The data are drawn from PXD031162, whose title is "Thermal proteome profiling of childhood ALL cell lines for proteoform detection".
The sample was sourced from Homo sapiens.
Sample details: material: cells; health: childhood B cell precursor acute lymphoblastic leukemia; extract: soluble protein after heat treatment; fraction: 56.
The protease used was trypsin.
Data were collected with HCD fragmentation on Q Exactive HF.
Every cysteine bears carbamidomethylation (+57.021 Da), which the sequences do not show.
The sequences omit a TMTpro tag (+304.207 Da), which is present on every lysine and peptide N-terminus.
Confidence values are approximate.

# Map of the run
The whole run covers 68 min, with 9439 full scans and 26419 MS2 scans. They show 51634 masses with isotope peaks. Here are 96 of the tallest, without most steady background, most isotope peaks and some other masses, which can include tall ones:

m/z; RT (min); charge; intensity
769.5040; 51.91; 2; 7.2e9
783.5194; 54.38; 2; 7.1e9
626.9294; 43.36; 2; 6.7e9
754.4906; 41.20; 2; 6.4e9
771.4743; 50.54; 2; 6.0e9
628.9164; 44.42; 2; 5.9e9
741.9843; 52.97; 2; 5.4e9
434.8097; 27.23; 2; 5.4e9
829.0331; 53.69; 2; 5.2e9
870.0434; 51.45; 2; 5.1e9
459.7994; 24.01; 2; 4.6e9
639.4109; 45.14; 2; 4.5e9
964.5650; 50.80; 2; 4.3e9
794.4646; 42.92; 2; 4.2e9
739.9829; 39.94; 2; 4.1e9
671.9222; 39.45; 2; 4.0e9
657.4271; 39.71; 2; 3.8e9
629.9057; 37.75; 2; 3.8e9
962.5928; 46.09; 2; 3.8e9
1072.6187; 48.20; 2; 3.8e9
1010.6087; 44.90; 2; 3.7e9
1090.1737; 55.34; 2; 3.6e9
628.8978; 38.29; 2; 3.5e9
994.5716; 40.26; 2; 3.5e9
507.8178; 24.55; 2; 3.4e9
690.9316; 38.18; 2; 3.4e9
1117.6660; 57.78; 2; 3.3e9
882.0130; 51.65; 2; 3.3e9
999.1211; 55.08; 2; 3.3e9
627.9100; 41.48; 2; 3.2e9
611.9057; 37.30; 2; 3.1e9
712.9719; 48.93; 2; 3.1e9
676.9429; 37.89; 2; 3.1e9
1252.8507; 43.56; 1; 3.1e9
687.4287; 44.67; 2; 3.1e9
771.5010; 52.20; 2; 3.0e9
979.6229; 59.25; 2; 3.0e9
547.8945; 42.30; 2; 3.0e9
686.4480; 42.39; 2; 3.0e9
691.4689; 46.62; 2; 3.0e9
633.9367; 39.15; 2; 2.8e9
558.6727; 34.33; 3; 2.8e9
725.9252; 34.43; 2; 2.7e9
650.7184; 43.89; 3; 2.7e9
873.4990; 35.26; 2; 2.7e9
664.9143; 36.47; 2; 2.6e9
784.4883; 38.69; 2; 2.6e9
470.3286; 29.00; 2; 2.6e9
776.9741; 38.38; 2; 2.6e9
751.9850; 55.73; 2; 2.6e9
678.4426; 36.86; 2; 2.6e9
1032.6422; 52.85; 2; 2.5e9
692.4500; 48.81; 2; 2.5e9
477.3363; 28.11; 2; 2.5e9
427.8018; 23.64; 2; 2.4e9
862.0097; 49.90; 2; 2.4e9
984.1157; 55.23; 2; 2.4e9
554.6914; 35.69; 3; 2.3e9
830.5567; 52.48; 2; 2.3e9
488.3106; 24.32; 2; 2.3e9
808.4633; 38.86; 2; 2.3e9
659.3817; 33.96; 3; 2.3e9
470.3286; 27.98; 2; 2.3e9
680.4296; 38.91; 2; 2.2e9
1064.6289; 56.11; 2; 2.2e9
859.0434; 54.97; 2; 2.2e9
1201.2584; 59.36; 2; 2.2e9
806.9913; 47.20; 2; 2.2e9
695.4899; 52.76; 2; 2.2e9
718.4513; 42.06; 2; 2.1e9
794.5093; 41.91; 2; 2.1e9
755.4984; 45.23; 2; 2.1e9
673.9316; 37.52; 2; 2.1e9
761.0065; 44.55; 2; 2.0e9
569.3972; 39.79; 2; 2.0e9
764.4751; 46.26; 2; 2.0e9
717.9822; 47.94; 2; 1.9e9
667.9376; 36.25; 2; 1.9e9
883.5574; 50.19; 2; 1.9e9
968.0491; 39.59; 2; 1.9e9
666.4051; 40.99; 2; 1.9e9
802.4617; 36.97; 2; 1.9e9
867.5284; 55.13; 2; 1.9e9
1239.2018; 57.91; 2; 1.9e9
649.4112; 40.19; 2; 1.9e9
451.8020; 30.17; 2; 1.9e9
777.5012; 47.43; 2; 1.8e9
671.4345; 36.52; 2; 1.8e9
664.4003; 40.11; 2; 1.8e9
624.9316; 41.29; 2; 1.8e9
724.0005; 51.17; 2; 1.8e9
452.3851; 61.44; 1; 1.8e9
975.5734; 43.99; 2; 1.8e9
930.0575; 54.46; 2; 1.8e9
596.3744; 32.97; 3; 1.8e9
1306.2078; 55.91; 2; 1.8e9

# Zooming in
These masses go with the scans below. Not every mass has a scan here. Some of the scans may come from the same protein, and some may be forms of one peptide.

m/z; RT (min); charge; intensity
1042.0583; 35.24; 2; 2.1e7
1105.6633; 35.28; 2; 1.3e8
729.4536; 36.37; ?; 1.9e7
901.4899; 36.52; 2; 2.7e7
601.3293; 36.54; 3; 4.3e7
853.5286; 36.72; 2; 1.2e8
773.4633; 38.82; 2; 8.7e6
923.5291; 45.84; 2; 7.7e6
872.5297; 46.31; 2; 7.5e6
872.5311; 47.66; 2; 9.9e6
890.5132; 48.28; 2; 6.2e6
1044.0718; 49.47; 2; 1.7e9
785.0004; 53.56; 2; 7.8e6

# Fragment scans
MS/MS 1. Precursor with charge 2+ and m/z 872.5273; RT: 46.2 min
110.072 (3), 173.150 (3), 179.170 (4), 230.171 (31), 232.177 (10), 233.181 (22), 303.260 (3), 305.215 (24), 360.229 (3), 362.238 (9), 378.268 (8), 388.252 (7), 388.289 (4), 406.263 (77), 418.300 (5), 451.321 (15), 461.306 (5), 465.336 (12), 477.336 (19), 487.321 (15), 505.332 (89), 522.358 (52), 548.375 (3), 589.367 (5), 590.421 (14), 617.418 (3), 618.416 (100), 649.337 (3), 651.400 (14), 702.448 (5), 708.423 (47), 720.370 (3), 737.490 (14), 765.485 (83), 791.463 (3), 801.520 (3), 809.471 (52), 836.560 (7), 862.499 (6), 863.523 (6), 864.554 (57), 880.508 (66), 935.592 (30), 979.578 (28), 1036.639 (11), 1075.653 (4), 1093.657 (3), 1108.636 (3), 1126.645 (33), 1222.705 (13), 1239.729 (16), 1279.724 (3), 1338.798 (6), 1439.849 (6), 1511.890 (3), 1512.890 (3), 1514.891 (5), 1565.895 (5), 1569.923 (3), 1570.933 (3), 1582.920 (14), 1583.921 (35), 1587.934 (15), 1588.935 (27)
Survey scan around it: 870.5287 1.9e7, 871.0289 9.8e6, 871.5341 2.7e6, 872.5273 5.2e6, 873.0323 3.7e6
Best candidate: not identified

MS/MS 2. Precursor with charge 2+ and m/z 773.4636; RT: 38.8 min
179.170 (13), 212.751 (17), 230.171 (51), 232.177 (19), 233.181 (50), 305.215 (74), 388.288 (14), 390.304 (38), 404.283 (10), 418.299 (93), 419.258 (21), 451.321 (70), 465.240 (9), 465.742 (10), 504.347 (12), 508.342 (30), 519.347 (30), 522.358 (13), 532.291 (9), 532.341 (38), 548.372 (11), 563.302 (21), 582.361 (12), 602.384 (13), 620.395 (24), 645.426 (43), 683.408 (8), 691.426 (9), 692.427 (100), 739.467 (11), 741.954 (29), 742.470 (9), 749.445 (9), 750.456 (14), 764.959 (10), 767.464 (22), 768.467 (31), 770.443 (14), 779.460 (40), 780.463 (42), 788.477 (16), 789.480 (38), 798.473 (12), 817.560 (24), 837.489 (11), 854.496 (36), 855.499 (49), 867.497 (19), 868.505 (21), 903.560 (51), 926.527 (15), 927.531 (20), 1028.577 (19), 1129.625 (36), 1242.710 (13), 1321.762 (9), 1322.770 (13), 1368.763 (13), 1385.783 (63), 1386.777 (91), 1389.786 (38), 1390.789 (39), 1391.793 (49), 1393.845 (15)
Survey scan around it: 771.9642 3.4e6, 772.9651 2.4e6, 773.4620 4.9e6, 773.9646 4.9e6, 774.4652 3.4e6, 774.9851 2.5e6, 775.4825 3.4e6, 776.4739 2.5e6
Best candidate: LTTFSPSGK - 99%
Peaks accounted for: 305.215 whole tag, 390.304 a1, 418.299 b1, 451.321 y1, 508.342 y2, 519.347 b2, 602.384 b3-H2O, 620.395 b3, 692.427 y4, 739.467 a4, 767.464 b4, 779.460 y5, 854.496 b5, 926.527 y6

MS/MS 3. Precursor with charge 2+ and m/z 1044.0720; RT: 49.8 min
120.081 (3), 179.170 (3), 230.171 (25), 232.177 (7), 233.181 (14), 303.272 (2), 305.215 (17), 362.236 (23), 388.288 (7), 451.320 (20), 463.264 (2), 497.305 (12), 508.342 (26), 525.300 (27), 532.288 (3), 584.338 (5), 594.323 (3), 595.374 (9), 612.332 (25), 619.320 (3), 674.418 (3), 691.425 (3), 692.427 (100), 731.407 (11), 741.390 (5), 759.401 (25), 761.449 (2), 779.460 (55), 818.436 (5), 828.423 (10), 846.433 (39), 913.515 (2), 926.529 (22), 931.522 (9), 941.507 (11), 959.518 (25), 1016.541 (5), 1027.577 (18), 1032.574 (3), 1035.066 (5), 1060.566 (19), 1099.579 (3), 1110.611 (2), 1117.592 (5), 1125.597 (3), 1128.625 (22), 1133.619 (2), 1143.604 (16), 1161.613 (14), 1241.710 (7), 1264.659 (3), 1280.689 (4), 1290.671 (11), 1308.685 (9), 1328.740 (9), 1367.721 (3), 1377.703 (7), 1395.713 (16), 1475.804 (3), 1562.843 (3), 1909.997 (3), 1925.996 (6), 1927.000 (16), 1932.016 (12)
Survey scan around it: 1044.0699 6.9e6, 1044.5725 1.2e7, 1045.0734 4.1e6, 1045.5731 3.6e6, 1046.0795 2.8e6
Compared with scan 2, the neutral mass is about 541.22 Da heavier. Recurring here: that scan's y1, y2, y4, y5 and y6. Shifted by that mass: scan 2's b1 to 959.518 (b6 here), b2 to 1060.566 (b7 here), b3 to 1161.613 (b8 here), b4 to 1308.685 (b9 here), b5 to 1395.713 (b10 here).
Best candidate: GYSFSLTTFSPSGK - 99%
Peaks accounted for: 120.081 imm. F, 305.215 whole tag, 362.236 b1, 451.320 y1, 497.305 a2, 508.342 y2, 525.300 b2, 584.338 a3, 594.323 b3-H2O, 595.374 y3, 612.332 b3, 674.418 y4-H2O, 692.427 y4, 731.407 a4, 741.390 b4-H2O, 759.401 b4, 761.449 y5-H2O, 779.460 y5, 818.436 a5, 828.423 b5-H2O, 846.433 b5, 926.529 y6, 931.522 a6, 941.507 b6-H2O, 959.518 b6, 1027.577 y7, 1032.574 a7, 1035.066 prec-H2O++, 1060.566 b7, 1110.611 y8-H2O, 1128.625 y8, 1133.619 a8, 1143.604 b8-H2O, 1161.613 b8, 1241.710 y9, 1280.689 a9, 1290.671 b9-H2O, 1308.685 b9, 1328.740 y10, 1367.721 a10, 1377.703 b10-H2O, 1395.713 b10, 1475.804 y11, 1562.843 y12

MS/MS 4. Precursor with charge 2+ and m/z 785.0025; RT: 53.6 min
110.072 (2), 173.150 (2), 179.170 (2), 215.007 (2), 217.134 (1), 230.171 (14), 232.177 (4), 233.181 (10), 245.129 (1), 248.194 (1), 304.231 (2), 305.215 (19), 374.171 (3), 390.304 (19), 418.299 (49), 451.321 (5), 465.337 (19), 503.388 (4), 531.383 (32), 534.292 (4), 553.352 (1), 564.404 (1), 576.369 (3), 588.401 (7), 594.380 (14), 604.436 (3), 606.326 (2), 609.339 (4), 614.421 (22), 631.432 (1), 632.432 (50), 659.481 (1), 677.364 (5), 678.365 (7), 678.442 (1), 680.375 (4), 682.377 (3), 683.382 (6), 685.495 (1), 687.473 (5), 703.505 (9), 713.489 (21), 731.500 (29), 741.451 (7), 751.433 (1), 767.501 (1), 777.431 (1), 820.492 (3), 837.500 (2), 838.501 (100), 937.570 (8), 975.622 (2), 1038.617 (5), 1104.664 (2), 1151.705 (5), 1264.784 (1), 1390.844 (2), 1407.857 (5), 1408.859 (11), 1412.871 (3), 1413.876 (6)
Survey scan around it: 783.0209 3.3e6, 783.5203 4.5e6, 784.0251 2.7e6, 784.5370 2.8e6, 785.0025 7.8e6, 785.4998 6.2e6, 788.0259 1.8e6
Best candidate: LLTVPFE[Methyl]K - 90%
Peaks accounted for: 217.134 internal-PF-CO, 245.129 internal-PF, 305.215 whole tag, 390.304 a1, 418.299 b1, 451.321 y1, 503.388 a2, 531.383 b2, 576.369 y2-H2O, 594.380 y2, 604.436 a3, 614.421 b3-H2O, 632.432 b3, 703.505 a4, 713.489 b4-H2O, 731.500 b4, 741.451 y3, 820.492 y4-H2O, 838.501 y4, 937.570 y5, 975.622 b6, 1038.617 y6, 1151.705 y7

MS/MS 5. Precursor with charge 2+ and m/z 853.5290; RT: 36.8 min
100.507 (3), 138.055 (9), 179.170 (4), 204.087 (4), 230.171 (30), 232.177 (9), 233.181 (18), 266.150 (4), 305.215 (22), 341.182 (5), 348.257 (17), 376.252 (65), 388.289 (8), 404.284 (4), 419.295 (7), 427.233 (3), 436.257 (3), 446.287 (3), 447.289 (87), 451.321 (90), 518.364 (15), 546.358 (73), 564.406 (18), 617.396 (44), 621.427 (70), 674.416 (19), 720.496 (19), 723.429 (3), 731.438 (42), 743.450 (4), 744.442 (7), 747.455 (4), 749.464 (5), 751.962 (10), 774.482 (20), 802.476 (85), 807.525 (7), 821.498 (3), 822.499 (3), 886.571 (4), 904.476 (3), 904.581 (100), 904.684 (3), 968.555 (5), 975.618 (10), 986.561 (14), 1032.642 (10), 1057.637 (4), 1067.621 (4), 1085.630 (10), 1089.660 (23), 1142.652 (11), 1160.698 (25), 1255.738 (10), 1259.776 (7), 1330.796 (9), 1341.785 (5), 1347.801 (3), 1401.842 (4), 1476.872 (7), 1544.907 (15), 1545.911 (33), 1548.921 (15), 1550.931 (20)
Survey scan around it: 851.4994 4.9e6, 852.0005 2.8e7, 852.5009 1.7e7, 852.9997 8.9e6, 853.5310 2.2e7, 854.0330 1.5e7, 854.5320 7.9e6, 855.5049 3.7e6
Best candidate: AAVAGGAPSVGIK - 99%
Peaks accounted for: 305.215 whole tag, 341.182 internal-PSVG, 348.257 a1, 376.252 b1, 419.295 a2, 447.289 b2, 451.321 y1, 518.364 a3, 546.358 b3, 564.406 y2, 617.396 b4, 621.427 y3, 674.416 b5, 720.496 y4, 731.438 b6, 774.482 a7, 802.476 b7, 807.525 y5, 886.571 y6-H2O, 904.581 y6, 968.555 b9-H2O, 975.618 y7, 986.561 b9, 1032.642 y8, 1057.637 a10, 1067.621 b10-H2O, 1085.630 b10, 1089.660 y9, 1142.652 b11, 1160.698 y10, 1255.738 b12, 1259.776 y11, 1330.796 y12

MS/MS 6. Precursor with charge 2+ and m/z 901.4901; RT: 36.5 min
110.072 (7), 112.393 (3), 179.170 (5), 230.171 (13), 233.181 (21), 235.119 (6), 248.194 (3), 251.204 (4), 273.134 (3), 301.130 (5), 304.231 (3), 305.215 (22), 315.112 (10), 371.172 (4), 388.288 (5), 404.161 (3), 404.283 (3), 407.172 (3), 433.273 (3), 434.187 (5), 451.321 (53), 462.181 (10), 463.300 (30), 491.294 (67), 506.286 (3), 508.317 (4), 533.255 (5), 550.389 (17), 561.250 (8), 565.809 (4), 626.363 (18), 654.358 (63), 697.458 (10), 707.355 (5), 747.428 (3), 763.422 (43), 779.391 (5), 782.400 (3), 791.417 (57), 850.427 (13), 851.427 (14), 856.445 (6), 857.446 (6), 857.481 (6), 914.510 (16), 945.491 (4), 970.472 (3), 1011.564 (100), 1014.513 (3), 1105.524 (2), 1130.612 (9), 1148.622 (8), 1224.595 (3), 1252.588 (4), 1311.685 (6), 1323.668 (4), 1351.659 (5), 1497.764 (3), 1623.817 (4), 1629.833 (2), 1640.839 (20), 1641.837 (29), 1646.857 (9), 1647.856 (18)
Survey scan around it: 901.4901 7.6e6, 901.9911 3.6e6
Best candidate: WYHPGCFVK - 99%
Peaks accounted for: 110.072 imm. H, 235.119 internal-HP, 273.134 internal-YH-CO, 301.130 internal-YH, 305.215 whole tag, 315.112 internal-PGC, 407.172 internal-CFV, 451.321 y1, 462.181 internal-PGCF, 463.300 a1, 491.294 b1, 506.286 y6++, 550.389 y2, 561.250 internal-PGCFV, 626.363 a2, 654.358 b2, 697.458 y3, 763.422 a3, 791.417 b3, 857.481 y4, 914.510 y5, 945.491 b5, 1011.564 y6, 1105.524 b6, 1148.622 y7, 1224.595 a7, 1252.588 b7, 1311.685 y8, 1323.668 a8, 1351.659 b8

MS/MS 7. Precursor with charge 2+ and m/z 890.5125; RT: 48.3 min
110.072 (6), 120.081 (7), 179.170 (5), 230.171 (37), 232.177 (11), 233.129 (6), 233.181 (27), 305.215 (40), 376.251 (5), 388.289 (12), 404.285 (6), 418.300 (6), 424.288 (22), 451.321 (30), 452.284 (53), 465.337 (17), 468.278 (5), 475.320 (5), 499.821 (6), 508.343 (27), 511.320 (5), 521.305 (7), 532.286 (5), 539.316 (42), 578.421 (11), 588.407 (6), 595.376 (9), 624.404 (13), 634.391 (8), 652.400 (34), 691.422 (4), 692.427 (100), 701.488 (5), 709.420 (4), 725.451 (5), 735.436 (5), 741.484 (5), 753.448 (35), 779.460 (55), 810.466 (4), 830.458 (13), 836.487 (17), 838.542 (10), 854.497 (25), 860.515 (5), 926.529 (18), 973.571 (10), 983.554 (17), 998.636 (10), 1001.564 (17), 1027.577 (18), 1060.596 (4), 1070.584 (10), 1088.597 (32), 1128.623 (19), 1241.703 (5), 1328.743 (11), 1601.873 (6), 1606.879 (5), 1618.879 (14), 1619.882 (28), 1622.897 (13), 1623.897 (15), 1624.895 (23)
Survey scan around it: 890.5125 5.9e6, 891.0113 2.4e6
Relative to scan 2, the neutral mass is about 234.10 Da heavier. Recurring here: that scan's y1, y2, y4, y5 and y6. Moved by the same mass: that scan's b1 to 652.400 (b3 here), b2 to 753.448 (b4 here), b3 to 854.497 (b5 here), b4 to 1001.564 (b6 here), b5 to 1088.597 (b7 here).
Best candidate: FSLTTFSPSGK - 99%
Peaks accounted for: 120.081 imm. F, 305.215 whole tag, 424.288 a1, 451.321 y1, 452.284 b1, 508.343 y2, 511.320 a2, 521.305 b2-H2O, 539.316 b2, 595.376 y3, 624.404 a3, 634.391 b3-H2O, 652.400 b3, 692.427 y4, 725.451 a4, 735.436 b4-H2O, 753.448 b4, 779.460 y5, 836.487 b5-H2O, 854.497 b5, 926.529 y6, 973.571 a6, 983.554 b6-H2O, 1001.564 b6, 1027.577 y7, 1060.596 a7, 1070.584 b7-H2O, 1088.597 b7, 1128.623 y8, 1241.703 y9, 1328.743 y10

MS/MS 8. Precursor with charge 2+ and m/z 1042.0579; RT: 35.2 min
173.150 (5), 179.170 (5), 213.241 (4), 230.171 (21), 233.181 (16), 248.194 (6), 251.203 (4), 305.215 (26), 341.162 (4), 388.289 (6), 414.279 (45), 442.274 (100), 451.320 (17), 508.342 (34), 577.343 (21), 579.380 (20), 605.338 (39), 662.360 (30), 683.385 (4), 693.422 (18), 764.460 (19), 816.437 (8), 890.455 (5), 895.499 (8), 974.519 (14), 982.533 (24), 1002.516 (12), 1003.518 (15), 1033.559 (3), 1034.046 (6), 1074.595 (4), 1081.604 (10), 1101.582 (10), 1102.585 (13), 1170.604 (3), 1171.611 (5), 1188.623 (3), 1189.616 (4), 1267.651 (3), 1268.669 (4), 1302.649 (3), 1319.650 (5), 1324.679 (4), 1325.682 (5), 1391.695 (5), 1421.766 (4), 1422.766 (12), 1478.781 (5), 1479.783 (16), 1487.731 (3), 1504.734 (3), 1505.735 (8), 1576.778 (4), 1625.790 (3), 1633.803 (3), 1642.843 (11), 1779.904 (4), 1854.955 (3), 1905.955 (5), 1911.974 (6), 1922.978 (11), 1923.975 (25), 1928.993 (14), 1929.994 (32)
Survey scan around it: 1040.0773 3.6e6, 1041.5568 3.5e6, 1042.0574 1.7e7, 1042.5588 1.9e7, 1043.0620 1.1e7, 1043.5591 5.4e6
Best candidate: HYGPGWVSMANAGK - 99%
Peaks accounted for: 305.215 whole tag, 341.162 internal-PGW, 414.279 a1, 442.274 b1, 451.320 y1, 508.342 y2, 577.343 a2, 579.380 y3, 605.338 b2, 662.360 b3, 693.422 y4, 764.460 y5, 816.437 b5, 895.499 y6, 974.519 a6, 982.533 y7, 1002.516 b6, 1003.518 b6 isotope, 1081.604 y8, 1101.582 b7, 1102.585 b7 isotope, 1170.604 b8-H2O, 1188.623 b8, 1319.650 b9, 1421.766 y11, 1478.781 y12, 1504.734 b11

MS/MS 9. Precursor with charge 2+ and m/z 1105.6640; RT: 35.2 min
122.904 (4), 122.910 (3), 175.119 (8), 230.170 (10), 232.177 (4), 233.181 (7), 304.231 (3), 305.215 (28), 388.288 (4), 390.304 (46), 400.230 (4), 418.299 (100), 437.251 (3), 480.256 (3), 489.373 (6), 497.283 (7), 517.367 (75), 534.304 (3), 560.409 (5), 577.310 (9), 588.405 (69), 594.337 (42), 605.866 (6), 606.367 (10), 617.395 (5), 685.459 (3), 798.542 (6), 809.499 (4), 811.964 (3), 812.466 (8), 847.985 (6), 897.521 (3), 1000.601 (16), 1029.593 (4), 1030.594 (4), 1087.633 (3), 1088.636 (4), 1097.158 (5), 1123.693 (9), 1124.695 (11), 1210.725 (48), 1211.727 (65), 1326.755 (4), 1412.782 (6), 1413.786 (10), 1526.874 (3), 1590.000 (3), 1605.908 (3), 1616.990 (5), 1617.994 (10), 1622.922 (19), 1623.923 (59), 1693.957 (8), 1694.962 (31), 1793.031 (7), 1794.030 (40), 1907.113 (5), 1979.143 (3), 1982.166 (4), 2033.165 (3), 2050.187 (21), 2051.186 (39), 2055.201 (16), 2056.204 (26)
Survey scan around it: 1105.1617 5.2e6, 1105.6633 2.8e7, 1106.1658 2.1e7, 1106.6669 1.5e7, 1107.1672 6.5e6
Best candidate: IVAPISDSPKPPPQR - 99%
Peaks accounted for: 175.119 y1, 305.215 whole tag, 390.304 a1, 400.230 y3, 418.299 b1, 480.256 y4-NH3, 489.373 a2, 497.283 y4, 517.367 b2, 560.409 a3, 577.310 y5-NH3, 588.405 b3, 594.337 y5, 605.866 y8++, 617.395 internal-SPK, 685.459 b4, 798.542 b5, 811.964 y12++, 1000.601 b7, 1087.633 b8, 1088.636 b8 isotope, 1097.158 prec-NH3++, 1123.693 y7, 1124.695 y7 isotope, 1210.725 y8, 1211.727 y8 isotope, 1412.782 y10, 1413.786 y10 isotope, 1605.908 y12-NH3, 1616.990 b10, 1622.922 y12, 1693.957 y13, 1793.031 y14

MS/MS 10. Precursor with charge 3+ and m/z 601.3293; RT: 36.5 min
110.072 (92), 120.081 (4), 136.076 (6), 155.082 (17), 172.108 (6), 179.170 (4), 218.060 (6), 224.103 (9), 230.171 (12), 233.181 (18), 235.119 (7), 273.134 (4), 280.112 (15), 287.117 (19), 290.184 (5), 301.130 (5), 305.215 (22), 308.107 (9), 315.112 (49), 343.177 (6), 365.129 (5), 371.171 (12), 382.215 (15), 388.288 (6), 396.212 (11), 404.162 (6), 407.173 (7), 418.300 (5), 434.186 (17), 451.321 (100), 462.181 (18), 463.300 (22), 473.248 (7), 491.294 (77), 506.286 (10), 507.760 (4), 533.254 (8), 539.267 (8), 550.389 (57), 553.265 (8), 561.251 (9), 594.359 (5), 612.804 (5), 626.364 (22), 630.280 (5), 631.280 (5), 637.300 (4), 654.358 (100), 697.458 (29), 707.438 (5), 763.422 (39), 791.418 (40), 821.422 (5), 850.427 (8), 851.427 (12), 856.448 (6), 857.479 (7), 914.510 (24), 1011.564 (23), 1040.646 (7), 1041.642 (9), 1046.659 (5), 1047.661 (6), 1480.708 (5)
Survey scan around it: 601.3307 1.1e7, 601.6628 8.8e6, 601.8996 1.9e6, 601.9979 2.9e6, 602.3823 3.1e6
The same neutral mass as scan 6, at another charge and at about the same time. Shared peaks include that scan's b2, b3, y1, y2, y3, y5, y6 and y6++.
Best candidate: WYHPGCFVK - 99%
Peaks accounted for: 110.072 imm. H, 120.081 imm. F, 136.076 imm. Y, 155.082 internal-PG, 218.060 internal-GC, 235.119 internal-HP, 273.134 internal-YH-CO, 280.112 internal-CF-CO, 301.130 internal-YH, 305.215 whole tag, 308.107 internal-CF, 315.112 internal-PGC, 365.129 internal-GCF, 396.212 b3++, 407.173 internal-CFV, 451.321 y1, 462.181 internal-PGCF, 463.300 a1, 473.248 b5++, 491.294 b1, 506.286 y6++, 550.389 y2, 553.265 b6++, 561.251 internal-PGCFV, 626.364 a2, 654.358 b2, 697.458 y3, 763.422 a3, 791.418 b3, 914.510 y5, 1011.564 y6

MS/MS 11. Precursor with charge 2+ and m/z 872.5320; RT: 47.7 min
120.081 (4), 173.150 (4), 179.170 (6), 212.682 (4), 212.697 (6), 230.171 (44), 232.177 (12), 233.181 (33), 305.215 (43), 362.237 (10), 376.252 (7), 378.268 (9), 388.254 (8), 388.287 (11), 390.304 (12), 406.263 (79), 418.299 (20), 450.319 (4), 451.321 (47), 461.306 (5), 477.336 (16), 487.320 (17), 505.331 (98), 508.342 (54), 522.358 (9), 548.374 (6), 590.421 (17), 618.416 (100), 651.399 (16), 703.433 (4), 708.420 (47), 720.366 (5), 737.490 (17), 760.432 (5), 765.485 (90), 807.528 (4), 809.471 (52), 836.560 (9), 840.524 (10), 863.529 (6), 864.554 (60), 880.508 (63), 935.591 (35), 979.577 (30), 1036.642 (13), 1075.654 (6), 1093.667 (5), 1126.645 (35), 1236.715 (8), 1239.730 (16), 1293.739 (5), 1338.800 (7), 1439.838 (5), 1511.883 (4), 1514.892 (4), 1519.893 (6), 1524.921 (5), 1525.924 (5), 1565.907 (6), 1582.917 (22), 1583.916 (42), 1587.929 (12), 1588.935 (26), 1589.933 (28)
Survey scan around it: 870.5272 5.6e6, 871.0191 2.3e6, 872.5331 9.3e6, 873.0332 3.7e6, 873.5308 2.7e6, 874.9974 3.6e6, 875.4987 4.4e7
Best candidate: TVIFVATGE[Methyl]GK - 90%
Peaks accounted for: 120.081 imm. F, 305.215 whole tag, 378.268 a1, 406.263 b1, 451.321 y1, 477.336 a2, 487.320 b2-H2O, 505.331 b2, 508.342 y2, 590.421 a3, 618.416 b3, 651.399 y3, 708.420 y4, 737.490 a4, 765.485 b4, 809.471 y5, 836.560 a5, 863.529 prec-H2O++, 864.554 b5, 880.508 y6, 935.591 b6, 979.577 y7, 1036.642 b7, 1075.654 b8-H2O, 1093.667 b8, 1126.645 y8, 1236.715 b9, 1239.730 y9, 1293.739 b10, 1338.800 y10

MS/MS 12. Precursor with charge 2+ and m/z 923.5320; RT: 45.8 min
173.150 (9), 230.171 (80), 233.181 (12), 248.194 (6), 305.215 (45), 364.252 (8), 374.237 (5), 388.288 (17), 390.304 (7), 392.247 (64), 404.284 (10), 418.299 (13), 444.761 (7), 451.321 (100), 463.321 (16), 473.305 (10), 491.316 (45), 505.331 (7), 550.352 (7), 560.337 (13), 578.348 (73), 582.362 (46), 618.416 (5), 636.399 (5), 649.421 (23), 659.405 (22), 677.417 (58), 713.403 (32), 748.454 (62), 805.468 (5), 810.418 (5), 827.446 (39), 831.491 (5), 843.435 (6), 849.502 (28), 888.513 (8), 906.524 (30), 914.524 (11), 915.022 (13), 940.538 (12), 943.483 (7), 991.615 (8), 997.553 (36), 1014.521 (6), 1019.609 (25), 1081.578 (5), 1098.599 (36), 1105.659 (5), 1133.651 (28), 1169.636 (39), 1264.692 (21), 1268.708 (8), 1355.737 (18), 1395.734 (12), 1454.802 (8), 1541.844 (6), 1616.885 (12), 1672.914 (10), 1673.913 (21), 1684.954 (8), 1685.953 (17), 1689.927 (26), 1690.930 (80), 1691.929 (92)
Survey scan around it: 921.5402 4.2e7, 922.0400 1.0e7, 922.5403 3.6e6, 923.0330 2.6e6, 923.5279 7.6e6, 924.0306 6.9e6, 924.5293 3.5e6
Best candidate: SVSVATGLNMMK - 90%
Peaks accounted for: 305.215 whole tag, 364.252 a1, 392.247 b1, 451.321 y1, 463.321 a2, 473.305 b2-H2O, 491.316 b2, 550.352 a3, 560.337 b3-H2O, 578.348 b3, 582.362 y2, 649.421 a4, 659.405 b4-H2O, 677.417 b4, 713.403 y3, 748.454 b5, 810.418 y4-NH3, 827.446 y4, 831.491 b6-H2O, 849.502 b6, 888.513 b7-H2O, 906.524 b7, 914.524 prec-H2O++, 915.022 prec-NH3++, 940.538 y5, 991.615 a8, 997.553 y6, 1019.609 b8, 1081.578 y7-NH3, 1098.599 y7, 1105.659 a9, 1133.651 b9, 1169.636 y8, 1264.692 b10, 1268.708 y9, 1355.737 y10, 1395.734 b11, 1454.802 y11

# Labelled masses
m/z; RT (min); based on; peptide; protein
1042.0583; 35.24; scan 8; HYGPGWVSMANAGK; PPIB
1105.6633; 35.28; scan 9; IVAPISDSPKPPPQR; PGLS
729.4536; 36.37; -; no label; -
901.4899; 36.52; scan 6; WYHPGCFVK; PARP1
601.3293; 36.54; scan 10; WYHPGCFVK; PARP1
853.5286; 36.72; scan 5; AAVAGGAPSVGIK; PSMA2
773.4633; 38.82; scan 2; LTTFSPSGK; PSMA2
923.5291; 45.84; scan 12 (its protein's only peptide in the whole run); SVSVATGLNMMK; BAIAP2L1 (rests on one peptide)
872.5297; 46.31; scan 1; no label; -
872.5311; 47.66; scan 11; TVIFVATGE[Methyl]GK; PGLS
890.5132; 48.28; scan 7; FSLTTFSPSGK; PSMA2
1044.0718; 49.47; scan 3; GYSFSLTTFSPSGK; PSMA2
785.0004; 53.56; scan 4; LLTVPFE[Methyl]K; PGLS

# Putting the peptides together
- Scans 2, 3, 5 and 7: 4 peptides of Proteasome subunit alpha type-2 (PSMA2, P25787). These scans cover residues 5-18 and 27-39 of its 234 residues.
- Scans 4, 9 and 11: 3 peptides of 6-phosphogluconolactonase (PGLS, O95336). These scans cover residues 171-185, 198-208 and 247-254 of its 258 residues.